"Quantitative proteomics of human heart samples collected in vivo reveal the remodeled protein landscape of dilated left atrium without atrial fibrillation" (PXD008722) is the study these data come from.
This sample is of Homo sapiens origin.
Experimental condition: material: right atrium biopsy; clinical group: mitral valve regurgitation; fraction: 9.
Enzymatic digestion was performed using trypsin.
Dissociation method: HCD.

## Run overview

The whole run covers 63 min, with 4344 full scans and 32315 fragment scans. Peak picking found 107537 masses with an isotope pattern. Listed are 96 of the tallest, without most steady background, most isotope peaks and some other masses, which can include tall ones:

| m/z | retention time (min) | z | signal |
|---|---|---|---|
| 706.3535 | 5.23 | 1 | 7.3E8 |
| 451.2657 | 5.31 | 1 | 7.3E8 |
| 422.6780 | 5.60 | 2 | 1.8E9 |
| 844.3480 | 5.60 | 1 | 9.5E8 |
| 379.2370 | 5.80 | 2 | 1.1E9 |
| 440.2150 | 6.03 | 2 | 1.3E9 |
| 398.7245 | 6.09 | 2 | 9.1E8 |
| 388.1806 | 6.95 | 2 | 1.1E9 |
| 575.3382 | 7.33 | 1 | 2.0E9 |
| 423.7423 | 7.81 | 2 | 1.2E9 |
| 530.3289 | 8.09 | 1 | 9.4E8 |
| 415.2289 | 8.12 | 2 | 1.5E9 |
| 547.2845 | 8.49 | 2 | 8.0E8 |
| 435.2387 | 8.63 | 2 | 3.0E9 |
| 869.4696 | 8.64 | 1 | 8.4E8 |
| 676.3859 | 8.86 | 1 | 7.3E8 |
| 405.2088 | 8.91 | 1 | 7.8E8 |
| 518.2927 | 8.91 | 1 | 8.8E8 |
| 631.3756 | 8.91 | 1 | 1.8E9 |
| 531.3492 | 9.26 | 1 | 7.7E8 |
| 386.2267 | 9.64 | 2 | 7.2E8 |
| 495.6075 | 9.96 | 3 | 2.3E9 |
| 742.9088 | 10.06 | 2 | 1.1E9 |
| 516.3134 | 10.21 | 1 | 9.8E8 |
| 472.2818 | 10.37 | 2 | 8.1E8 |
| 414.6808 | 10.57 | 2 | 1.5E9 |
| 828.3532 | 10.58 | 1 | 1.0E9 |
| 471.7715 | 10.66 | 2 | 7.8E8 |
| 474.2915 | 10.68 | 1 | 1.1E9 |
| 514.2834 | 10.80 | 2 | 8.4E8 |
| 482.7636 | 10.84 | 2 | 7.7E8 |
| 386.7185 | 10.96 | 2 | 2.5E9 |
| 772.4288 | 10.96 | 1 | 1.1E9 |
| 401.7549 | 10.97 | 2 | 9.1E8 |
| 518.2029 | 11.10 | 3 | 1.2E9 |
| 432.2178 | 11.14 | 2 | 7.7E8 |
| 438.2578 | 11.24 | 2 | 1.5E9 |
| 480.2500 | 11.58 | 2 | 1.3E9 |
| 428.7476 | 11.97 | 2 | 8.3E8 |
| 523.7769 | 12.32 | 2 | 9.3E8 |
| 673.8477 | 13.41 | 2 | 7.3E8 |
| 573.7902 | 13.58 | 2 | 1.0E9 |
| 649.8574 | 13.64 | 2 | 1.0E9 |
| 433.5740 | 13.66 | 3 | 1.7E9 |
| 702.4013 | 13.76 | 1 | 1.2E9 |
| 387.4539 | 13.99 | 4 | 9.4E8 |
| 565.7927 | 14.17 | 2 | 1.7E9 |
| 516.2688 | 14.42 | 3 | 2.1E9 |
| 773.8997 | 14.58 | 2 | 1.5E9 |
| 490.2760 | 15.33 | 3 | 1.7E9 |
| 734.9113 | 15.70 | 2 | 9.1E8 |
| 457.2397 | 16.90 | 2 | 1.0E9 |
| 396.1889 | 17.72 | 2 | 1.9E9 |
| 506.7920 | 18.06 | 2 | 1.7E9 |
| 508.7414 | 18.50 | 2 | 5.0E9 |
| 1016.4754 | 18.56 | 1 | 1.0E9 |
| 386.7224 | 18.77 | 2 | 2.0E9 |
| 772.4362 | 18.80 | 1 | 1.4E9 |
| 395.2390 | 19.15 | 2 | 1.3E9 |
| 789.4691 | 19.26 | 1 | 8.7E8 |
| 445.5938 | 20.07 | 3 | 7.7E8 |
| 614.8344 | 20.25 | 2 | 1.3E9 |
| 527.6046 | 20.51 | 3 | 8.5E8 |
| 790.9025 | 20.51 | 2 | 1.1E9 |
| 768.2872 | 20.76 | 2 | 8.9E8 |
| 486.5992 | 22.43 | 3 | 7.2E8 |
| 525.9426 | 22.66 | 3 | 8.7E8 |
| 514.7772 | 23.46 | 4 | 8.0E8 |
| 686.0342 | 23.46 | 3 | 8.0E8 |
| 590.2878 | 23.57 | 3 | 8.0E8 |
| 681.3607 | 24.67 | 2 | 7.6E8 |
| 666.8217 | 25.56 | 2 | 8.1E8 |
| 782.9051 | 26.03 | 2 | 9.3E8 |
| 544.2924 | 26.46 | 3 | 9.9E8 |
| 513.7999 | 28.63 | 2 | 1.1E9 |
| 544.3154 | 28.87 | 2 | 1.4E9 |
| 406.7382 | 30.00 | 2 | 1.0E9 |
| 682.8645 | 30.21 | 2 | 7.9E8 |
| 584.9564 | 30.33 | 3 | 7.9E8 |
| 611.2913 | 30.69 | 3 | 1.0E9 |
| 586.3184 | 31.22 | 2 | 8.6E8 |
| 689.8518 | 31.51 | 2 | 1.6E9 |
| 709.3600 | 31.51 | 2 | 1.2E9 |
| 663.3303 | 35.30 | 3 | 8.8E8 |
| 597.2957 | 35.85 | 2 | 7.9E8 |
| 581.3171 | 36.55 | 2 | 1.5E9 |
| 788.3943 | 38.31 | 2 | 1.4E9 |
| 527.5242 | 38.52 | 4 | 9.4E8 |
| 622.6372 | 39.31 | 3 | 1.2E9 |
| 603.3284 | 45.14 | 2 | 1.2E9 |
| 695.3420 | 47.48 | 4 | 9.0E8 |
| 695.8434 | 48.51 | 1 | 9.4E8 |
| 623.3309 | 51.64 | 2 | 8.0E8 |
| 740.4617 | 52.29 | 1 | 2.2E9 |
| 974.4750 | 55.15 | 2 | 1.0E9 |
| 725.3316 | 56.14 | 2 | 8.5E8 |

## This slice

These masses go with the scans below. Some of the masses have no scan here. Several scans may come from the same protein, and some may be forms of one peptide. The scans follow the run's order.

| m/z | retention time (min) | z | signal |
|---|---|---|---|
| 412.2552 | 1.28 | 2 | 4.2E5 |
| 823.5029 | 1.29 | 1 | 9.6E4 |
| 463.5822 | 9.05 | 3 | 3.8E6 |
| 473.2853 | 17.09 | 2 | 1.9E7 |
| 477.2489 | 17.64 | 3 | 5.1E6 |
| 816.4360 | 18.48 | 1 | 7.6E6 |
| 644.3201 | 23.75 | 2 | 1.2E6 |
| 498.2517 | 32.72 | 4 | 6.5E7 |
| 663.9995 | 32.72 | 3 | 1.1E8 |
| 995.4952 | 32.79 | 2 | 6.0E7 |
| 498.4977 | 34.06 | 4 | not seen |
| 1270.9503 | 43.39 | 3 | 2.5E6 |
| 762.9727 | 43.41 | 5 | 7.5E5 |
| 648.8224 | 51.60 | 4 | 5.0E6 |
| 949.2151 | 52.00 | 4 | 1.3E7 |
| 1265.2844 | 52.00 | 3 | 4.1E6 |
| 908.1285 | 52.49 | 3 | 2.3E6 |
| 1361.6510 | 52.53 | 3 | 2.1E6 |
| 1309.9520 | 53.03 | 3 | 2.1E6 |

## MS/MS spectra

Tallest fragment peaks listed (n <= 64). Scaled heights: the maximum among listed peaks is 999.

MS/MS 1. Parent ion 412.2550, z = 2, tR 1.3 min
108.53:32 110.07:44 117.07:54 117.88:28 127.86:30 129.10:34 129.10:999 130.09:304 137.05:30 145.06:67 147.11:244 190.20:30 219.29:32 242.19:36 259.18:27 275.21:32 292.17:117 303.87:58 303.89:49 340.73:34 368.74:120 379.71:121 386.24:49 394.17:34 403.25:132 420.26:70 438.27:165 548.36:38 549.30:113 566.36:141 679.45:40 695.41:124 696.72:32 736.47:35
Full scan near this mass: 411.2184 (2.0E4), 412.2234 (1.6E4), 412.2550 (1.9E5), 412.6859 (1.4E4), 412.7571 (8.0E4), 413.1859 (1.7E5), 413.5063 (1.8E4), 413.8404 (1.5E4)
Marked peaks:
147.11  y1
275.21  y2
438.27  y3
566.36  y4
679.45  y5
736.47  y6
368.74  y6 2+
145.06  b2
386.24  b4
549.30  b5
129.10  y1-H2O
130.09  y1-NH3
420.26  y3-H2O
548.36  y4-H2O
117.07  a2
403.25  prec-H2O 2+
242.19  internal-LK
292.17  internal-KY
Proposed peptide: SGLKYKK (very high, 99%)

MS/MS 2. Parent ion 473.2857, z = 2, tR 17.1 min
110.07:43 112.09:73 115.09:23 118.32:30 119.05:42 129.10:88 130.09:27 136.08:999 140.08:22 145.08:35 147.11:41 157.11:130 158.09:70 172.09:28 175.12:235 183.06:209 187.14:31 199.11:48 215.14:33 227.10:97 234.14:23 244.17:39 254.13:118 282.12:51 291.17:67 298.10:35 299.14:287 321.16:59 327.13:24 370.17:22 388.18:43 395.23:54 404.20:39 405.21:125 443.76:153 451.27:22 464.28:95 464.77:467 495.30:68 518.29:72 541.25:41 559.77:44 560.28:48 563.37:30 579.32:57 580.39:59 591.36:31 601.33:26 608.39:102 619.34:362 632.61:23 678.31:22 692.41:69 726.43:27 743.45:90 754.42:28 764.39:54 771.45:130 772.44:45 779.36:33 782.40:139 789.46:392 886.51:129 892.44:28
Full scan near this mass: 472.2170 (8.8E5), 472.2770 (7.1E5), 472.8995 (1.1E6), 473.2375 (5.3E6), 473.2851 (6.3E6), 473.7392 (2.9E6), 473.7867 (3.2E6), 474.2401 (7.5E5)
Marked peaks:
175.12  y1
451.27  y3
579.32  y4
692.41  y5
789.46  y6
395.23  y6 2+
495.30  b4
608.39  b5
771.45  b6
157.11  y1-H2O
158.09  y1-NH3
321.16  y2-NH3
591.36  b5-NH3
754.42  b6-NH3
580.39  a5
743.45  a6
464.28  prec-H2O 2+
464.77  prec-NH3 2+
112.09  immonium R-NH3
136.08  immonium Y
Proposed peptide: RPLQLYR (very high, 99%)
Further peaks fit a co-eluting peptide: YYTLNGSK (2+), giving y1 147.11, y2 234.14, y3 291.17, b2 327.13, y4 405.21, y5 518.29, y6 619.34, y7 782.40

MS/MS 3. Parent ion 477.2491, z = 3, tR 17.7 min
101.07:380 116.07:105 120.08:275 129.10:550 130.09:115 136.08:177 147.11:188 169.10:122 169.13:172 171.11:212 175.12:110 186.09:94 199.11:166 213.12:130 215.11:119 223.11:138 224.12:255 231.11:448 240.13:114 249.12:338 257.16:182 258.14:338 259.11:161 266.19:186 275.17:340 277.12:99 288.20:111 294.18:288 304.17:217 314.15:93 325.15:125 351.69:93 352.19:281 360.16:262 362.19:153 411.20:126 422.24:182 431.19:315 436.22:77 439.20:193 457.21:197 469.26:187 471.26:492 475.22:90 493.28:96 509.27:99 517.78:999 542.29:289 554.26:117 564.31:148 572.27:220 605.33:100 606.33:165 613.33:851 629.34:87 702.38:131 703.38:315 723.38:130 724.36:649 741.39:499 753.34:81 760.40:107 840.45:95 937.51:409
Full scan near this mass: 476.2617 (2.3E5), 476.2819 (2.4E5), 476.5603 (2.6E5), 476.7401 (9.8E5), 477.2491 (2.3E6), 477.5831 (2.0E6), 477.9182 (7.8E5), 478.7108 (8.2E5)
Marked peaks: no ion series assigned
Proposed peptide: unidentified

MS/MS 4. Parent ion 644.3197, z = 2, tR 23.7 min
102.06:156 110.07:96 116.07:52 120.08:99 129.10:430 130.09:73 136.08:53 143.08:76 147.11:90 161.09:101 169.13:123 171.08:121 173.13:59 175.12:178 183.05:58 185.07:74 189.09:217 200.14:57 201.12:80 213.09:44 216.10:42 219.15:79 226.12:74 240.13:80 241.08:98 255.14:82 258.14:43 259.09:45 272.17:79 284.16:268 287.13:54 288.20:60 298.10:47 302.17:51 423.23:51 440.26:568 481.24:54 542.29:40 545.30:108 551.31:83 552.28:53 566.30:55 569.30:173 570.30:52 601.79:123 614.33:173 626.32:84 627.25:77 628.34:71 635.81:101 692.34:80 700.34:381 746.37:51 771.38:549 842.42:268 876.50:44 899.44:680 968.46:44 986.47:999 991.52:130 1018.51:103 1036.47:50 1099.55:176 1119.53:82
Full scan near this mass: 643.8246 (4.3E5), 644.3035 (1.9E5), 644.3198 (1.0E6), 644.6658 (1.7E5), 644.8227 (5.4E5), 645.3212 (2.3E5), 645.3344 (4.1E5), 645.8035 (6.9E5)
Marked peaks:
175.12  y1
272.17  y2
440.26  y4
569.30  y5
700.34  y6
771.38  y7
842.42  y8
899.44  y9
986.47  y10
1099.55  y11
189.09  b2
302.17  b3
255.14  y2-NH3
423.23  y4-NH3
552.28  y5-NH3
968.46  y10-H2O
171.08  b2-H2O
284.16  b3-H2O
161.09  a2
143.08  internal-AA
173.13  internal-LS-CO
201.12  internal-LS
216.10  internal-SGA
240.13  internal-LSG-H2O
258.14  internal-LSG
287.13  internal-SGAA
102.06  immonium E
Proposed peptide: STLSGAAMEPAPR (very high, 99%)

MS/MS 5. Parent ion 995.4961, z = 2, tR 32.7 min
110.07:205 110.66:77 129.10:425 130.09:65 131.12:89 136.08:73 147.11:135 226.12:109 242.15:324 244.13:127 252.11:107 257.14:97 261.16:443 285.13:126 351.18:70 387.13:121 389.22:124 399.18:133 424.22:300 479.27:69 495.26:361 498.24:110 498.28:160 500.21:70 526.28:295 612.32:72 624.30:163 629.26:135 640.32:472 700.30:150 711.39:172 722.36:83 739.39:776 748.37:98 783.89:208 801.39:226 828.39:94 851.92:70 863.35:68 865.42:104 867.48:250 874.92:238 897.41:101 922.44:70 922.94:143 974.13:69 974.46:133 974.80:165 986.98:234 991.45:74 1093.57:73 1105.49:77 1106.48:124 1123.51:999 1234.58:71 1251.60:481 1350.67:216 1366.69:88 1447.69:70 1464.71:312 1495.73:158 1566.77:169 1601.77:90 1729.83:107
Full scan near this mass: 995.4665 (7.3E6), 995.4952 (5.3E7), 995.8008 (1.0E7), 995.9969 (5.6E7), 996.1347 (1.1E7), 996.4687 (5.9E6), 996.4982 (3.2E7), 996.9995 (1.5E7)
Marked peaks:
147.11  y1
261.16  y2
424.22  y3
495.26  y4
624.30  y5
897.41  y7
1123.51  y9
1251.60  y10
1350.67  y11
1464.71  y12
1601.77  y13
801.39  y13 2+
874.92  y14 2+
242.15  b2
389.22  b3
526.28  b4
640.32  b5
739.39  b6
867.48  b7
1093.57  b9
1366.69  b11
1495.73  b12
748.37  b12 2+
1566.77  b13
783.89  b13 2+
1729.83  b14
865.42  b14 2+
922.44  b15 2+
129.10  y1-H2O
130.09  y1-NH3
244.13  y2-NH3
1105.49  y9-H2O
1106.48  y9-NH3
1234.58  y10-NH3
1447.69  y12-NH3
722.36  b6-NH3
498.28  a4
612.32  a5
711.39  a6
986.98  prec-NH3 2+
252.11  internal-HN
257.14  internal-FH-CO
285.13  internal-FH
351.18  internal-HNV
387.13  internal-PEC[Carbamidomethyl]
399.18  internal-FHN
479.27  internal-HNVK
498.24  internal-FHNV
500.21  internal-PEC[Carbamidomethyl]L
629.26  internal-PEC[Carbamidomethyl]LE
700.30  internal-PEC[Carbamidomethyl]LEA
110.07  immonium H
136.08  immonium Y
922.94  b15 2+ iso1
Proposed peptide: LQFHNVKPEC[Carbamidomethyl]LEAYNK (very high, 99%)

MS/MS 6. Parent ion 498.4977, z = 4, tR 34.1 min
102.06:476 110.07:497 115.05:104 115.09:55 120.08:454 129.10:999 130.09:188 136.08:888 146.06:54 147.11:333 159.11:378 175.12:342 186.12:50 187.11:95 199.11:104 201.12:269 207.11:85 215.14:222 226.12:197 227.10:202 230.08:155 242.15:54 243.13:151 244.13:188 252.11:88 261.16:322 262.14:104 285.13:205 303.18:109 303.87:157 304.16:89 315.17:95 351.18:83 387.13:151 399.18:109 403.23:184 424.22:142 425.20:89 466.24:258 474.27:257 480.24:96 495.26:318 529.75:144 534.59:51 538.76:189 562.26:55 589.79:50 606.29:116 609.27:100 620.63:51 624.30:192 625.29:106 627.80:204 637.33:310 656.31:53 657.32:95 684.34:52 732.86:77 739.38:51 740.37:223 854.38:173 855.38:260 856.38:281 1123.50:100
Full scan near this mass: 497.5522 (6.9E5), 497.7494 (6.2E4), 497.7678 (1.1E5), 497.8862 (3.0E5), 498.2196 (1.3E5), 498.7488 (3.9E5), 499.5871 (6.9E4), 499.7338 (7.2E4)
Compared with scan 5, this peptide measures about 0.98 Da heavier. Shared peaks include that scan's y1, y2, y3, y4, y5 and y9. Moved by the same mass: scan 5's b2 to 243.13, b6 to 740.37.
Marked peaks:
147.11  y1
261.16  y2
424.22  y3
495.26  y4
624.30  y5
1123.50  y9
562.26  y9 2+
732.86  y12 2+
534.59  y13 3+
243.13  b2
740.37  b6
627.80  b10 2+
684.34  b11 2+
129.10  y1-H2O
130.09  y1-NH3
244.13  y2-NH3
606.29  y5-H2O
215.14  a2
199.11  internal-PE-CO
227.10  internal-PE
252.11  internal-HN
285.13  internal-FH
351.18  internal-HNV
387.13  internal-PEC[Carbamidomethyl]
399.18  internal-FHN
102.06  immonium E
110.07  immonium H
120.08  immonium F
136.08  immonium Y
Proposed peptide: LQ[Deamidated]FHNVKPEC[Carbamidomethyl]LEAYNK (high, 90%); alternatively LQFHN[Deamidated]VKPEC[Carbamidomethyl]LEAYNK (very low, 5%)

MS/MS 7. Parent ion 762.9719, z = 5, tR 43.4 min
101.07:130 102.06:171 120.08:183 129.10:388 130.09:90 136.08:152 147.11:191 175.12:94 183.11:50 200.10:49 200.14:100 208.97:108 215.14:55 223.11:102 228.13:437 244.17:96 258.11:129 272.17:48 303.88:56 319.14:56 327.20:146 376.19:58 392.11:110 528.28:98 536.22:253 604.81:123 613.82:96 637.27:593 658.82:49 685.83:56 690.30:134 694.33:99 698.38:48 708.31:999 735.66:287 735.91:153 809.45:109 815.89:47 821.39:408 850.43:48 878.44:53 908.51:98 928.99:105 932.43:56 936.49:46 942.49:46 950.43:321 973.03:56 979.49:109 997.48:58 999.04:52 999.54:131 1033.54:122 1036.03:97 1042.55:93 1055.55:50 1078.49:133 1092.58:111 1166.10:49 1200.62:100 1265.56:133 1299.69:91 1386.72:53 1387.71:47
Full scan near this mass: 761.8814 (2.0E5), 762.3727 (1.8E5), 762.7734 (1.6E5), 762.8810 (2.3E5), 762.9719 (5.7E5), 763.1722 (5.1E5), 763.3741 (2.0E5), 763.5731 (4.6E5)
Marked peaks:
175.12  y1
376.19  y3
536.22  y4
637.27  y5
319.14  y5 2+
708.31  y6
821.39  y7
950.43  y8
1078.49  y9
228.13  b2
327.20  b3
1200.62  b11
1299.69  b12
1386.72  b13
942.49  b18 2+
999.04  b19 2+
1042.55  b20 2+
690.30  y6-H2O
932.43  y8-H2O
528.28  b5-NH3
1033.54  b20-H2O 2+
200.14  a2
200.10  internal-AQ
215.14  internal-TL
258.11  internal-QE
392.11  internal-M[Oxidation]ED
101.07  immonium Q
102.06  immonium E
120.08  immonium F
999.54  b19 2+ iso1
Proposed peptide: LNVFAKPEATEVSPNKGTLSVM[Oxidation]EDSAQEIATC[Carbamidomethyl]NSR as its M+1 isotope (high, 90%)

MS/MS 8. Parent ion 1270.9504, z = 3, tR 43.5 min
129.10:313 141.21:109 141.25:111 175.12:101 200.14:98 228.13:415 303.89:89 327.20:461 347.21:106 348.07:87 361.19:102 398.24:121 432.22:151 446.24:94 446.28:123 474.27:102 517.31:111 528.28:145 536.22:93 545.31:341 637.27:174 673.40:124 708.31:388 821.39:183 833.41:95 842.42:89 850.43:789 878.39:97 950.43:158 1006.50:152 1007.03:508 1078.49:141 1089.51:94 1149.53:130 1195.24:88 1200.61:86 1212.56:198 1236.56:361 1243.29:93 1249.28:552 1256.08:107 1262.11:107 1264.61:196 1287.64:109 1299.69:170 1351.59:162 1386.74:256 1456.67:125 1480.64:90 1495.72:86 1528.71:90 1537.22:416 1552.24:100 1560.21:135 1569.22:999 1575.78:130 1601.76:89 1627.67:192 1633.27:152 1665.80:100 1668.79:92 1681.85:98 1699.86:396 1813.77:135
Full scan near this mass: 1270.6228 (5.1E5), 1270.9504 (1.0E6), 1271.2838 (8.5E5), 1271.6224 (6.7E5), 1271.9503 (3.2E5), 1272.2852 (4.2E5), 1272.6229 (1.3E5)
Marked peaks:
175.12  y1
536.22  y4
637.27  y5
708.31  y6
821.39  y7
950.43  y8
1078.49  y9
1149.53  y10
1236.56  y11
1351.59  y12
1480.64  y13
1627.67  y14
1813.77  y16
1212.56  y22 2+
1256.08  y23 2+
1569.22  y29 2+
1633.27  y30 2+
1668.79  y31 2+
228.13  b2
327.20  b3
474.27  b4
545.31  b5
673.40  b6
1299.69  b12
1386.74  b13
1287.64  b24 2+
1537.22  y29-CH4SO 2+
1560.21  y29-H2O 2+
528.28  b5-NH3
200.14  a2
446.28  a4
517.31  a5
1249.28  prec-CH4SO 3+
1264.61  prec-H2O 3+
347.21  internal-FAK
361.19  internal-NVF
432.22  internal-NVFA
Proposed peptide: LNVFAKPEATEVSPNKGTLSVM[Oxidation]EDSAQEIATC[Carbamidomethyl]NSR as its M+1 isotope (very high, 99%)

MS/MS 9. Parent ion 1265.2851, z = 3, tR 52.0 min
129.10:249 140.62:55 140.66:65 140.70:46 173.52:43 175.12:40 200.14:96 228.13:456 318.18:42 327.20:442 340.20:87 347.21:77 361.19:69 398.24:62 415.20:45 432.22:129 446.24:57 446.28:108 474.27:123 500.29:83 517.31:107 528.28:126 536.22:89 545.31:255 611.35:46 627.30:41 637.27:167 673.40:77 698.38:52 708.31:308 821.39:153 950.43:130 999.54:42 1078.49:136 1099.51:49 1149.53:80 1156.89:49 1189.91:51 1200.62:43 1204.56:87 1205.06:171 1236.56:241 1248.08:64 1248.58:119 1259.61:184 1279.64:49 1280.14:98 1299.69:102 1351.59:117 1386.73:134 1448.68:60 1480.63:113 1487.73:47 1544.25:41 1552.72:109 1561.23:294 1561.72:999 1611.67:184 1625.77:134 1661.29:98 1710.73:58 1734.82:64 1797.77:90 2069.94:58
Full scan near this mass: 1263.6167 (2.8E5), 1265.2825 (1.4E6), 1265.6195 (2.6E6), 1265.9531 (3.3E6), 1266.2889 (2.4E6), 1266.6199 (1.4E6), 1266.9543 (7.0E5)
Marked peaks:
175.12  y1
536.22  y4
637.27  y5
708.31  y6
821.39  y7
950.43  y8
1078.49  y9
1149.53  y10
1236.56  y11
1351.59  y12
1480.63  y13
1611.67  y14
1710.73  y15
1797.77  y16
1204.56  y22 2+
1248.08  y23 2+
1561.23  y29 2+
228.13  b2
327.20  b3
474.27  b4
545.31  b5
673.40  b6
1200.62  b11
1299.69  b12
1386.73  b13
1279.64  b24 2+
1552.72  y29-NH3 2+
528.28  b5-NH3
200.14  a2
446.28  a4
517.31  a5
1259.61  prec-NH3 3+
318.18  internal-VFA
340.20  internal-PNK
347.21  internal-FAK
361.19  internal-NVF
432.22  internal-NVFA
611.35  internal-PNKGTL
627.30  internal-PEATEV
1205.06  y22 2+ iso1
1248.58  y23 2+ iso1
1280.14  b24 2+ iso1
1561.72  y29 2+ iso1
Proposed peptide: LNVFAKPEATEVSPNKGTLSVMEDSAQEIATC[Carbamidomethyl]NSR (very high, 99%)

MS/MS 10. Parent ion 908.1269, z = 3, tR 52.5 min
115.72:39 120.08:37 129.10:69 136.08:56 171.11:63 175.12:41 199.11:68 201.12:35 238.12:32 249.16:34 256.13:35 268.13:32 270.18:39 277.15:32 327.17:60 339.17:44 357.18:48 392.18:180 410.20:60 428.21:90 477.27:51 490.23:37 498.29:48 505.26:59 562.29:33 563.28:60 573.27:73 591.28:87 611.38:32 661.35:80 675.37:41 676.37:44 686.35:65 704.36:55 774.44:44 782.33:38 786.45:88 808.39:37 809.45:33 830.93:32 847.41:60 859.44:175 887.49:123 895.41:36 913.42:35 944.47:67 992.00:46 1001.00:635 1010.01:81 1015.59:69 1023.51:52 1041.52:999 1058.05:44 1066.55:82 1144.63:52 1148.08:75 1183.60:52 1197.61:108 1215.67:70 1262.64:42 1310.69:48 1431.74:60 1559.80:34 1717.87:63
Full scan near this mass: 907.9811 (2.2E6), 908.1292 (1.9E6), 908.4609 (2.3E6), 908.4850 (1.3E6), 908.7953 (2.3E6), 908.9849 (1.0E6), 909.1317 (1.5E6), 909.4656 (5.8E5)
Marked peaks:
175.12  y1
786.45  y7
887.49  y8
1015.59  y9
1144.63  y10
1215.67  y11
1431.74  y13
1559.80  y15
830.93  y16 2+
1717.87  y17
859.44  y17 2+
1010.01  y19 2+
1066.55  y20 2+
1148.08  y21 2+
1183.60  y22 2+
1262.64  y24 2+
199.11  b2
357.18  b4
428.21  b5
591.28  b6
704.36  b7
1001.00  y19-H2O 2+
1058.05  y20-NH3 2+
268.13  b3-H2O
339.17  b4-H2O
410.20  b5-H2O
573.27  b6-H2O
686.35  b7-H2O
171.11  a2
563.28  a6
676.37  a7
238.12  internal-PSA-H2O
249.16  internal-YL-CO
256.13  internal-PSA
277.15  internal-YL
327.17  internal-PSAA
490.23  internal-PSAAY
136.08  immonium Y
Proposed peptide: TPSAAYLW[Oxidation]VGTGASEAEKTGAQELLR (moderate, 75%); alternatively anything else (very low, 25%)

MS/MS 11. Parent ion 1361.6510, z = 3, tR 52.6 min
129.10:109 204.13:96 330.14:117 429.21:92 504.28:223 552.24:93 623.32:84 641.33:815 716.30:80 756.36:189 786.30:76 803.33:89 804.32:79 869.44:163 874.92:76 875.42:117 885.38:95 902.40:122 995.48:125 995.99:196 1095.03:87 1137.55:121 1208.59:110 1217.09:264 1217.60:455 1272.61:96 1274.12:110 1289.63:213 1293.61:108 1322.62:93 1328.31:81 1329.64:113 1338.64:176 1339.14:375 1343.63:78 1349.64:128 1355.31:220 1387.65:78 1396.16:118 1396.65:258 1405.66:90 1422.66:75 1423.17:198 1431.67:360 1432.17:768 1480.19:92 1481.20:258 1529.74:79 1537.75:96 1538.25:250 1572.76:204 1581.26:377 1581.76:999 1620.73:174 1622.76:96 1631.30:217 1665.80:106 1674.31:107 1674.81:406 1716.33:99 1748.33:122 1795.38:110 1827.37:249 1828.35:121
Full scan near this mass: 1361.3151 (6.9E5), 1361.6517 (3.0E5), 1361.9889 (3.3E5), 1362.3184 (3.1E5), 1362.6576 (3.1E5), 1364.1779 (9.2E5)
Marked peaks:
204.13  y2
504.28  y5
641.33  y6
756.36  y7
869.44  y8
1289.63  y11
1620.73  y14
874.92  y15 2+
995.48  y18 2+
1095.03  y20 2+
1217.09  y22 2+
1274.12  y23 2+
1338.64  y24 2+
1396.16  y25 2+
1431.67  y26 2+
1481.20  y27 2+
1537.75  y28 2+
1581.26  y29 2+
1674.31  y31 2+
429.21  b5
1405.66  b15
1339.14  b27 2+
1396.65  b28 2+
129.10  y1-H2O
623.32  y6-H2O
1208.59  y22-NH3 2+
1329.64  y24-H2O 2+
1422.66  y26-H2O 2+
1423.17  y26-NH3 2+
1572.76  y29-NH3 2+
1665.80  y31-NH3 2+
716.30  b8-H2O
803.33  b9-H2O
804.32  b9-NH3
902.40  b10-H2O
1387.65  b15-H2O
1355.31  prec-NH3 3+
330.14  internal-SNGA
875.42  y15 2+ iso1
995.99  y18 2+ iso1
1217.60  y22 2+ iso1
1432.17  y26 2+ iso1
1538.25  y28 2+ iso1
1581.76  y29 2+ iso1
1674.81  y31 2+ iso1
Proposed peptide: VSNGAGTM[Oxidation]SVSLVADENPFAQGALKSEDC[Carbamidomethyl]FILDHGKDGK as its M+2 isotope (very high, 99%)

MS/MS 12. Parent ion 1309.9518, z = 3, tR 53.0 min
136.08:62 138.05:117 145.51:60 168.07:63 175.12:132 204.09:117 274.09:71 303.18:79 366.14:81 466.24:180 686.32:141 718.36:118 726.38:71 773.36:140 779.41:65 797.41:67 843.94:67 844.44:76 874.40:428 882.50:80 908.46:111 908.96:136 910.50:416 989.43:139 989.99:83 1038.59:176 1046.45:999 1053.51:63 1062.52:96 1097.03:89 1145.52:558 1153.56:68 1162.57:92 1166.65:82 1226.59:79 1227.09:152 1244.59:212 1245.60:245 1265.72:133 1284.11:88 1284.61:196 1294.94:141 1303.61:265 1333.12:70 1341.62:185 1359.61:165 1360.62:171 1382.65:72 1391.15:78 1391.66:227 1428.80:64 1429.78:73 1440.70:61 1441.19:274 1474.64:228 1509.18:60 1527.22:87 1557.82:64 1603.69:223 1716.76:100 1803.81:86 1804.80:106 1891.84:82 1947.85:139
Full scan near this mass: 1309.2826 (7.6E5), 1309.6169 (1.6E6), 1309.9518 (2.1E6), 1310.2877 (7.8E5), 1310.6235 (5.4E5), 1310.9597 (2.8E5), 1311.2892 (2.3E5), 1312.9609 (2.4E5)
Marked peaks:
175.12  y1
303.18  y2
466.24  y3
686.32  y5
773.36  y6
874.40  y7
989.43  y8
1046.45  y9
1145.52  y10
1244.59  y11
1359.61  y12
1474.64  y13
1603.69  y14
1716.76  y15
1803.81  y16
1947.85  y18
726.38  b6
797.41  b7
910.50  b8
1038.59  b9
1166.65  b10
1265.72  b11
1557.82  b13
779.41  b13 2+
843.94  b14 2+
908.46  b15 2+
989.99  b16 2+
1226.59  b21 2+
1284.11  b22 2+
1341.62  b23 2+
1391.15  b24 2+
1440.70  b25 2+
1053.51  b18-NH3 2+
1097.03  b19-NH3 2+
1153.56  b20-NH3 2+
1333.12  b23-NH3 2+
1382.65  b24-NH3 2+
882.50  a8
1303.61  prec-NH3 3+
136.08  immonium Y
844.44  b14 2+ iso1
908.96  b15 2+ iso1
1227.09  b21 2+ iso1
1245.60  y11 iso1
1284.61  b22 2+ iso1
1360.62  y12 iso1
1391.66  b24 2+ iso1
1441.19  b25 2+ iso1
1804.80  y16 iso1
Proposed peptide: TPEELRAIKQVYEEEYGSSLEDDVVGDTSGYYQR as its M+2 isotope (very high, 99%)

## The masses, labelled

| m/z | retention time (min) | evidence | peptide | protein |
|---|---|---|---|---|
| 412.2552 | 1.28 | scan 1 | SGLKYKK | GSN |
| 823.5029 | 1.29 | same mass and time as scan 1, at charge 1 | SGLKYKK | GSN |
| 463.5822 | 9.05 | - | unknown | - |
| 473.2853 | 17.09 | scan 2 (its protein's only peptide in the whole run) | RPLQLYR | LYRM9 (rests on one peptide) |
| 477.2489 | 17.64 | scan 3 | unknown | - |
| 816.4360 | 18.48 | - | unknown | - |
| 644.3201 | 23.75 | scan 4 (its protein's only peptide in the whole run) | STLSGAAMEPAPR | SELENOO (rests on one peptide) |
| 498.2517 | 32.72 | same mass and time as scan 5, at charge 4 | LQFHNVKPEC[Carbamidomethyl]LEAYNK | NIPSNAP2 |
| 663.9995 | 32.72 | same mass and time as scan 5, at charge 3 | LQFHNVKPEC[Carbamidomethyl]LEAYNK | NIPSNAP2 |
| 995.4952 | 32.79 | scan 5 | LQFHNVKPEC[Carbamidomethyl]LEAYNK | NIPSNAP2 |
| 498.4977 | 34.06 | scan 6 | LQ[Deamidated]FHNVKPEC[Carbamidomethyl]LEAYNK (site uncertain) | NIPSNAP2 |
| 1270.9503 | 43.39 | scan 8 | LNVFAKPEATEVSPNKGTLSVM[Oxidation]EDSAQEIATC[Carbamidomethyl]NSR as its M+1 isotope | BCAM |
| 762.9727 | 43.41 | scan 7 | LNVFAKPEATEVSPNKGTLSVM[Oxidation]EDSAQEIATC[Carbamidomethyl]NSR as its M+1 isotope | BCAM |
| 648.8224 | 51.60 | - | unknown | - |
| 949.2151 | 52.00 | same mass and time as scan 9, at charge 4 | LNVFAKPEATEVSPNKGTLSVMEDSAQEIATC[Carbamidomethyl]NSR | BCAM |
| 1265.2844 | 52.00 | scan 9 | LNVFAKPEATEVSPNKGTLSVMEDSAQEIATC[Carbamidomethyl]NSR | BCAM |
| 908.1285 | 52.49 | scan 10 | TPSAAYLW[Oxidation]VGTGASEAEKTGAQELLR (uncertain) | GSN, if the peptide is right |
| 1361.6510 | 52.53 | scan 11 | VSNGAGTM[Oxidation]SVSLVADENPFAQGALKSEDC[Carbamidomethyl]FILDHGKDGK as its M+2 isotope | GSN |
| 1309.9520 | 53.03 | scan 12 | TPEELRAIKQVYEEEYGSSLEDDVVGDTSGYYQR as its M+2 isotope | ANXA5 |

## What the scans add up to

- Scans 1 and 11: 2 peptides of Gelsolin (GSN, P06396). These scans cover residues 163-169 and 303-341 of its 782 residues. Scan 10 may belong here too.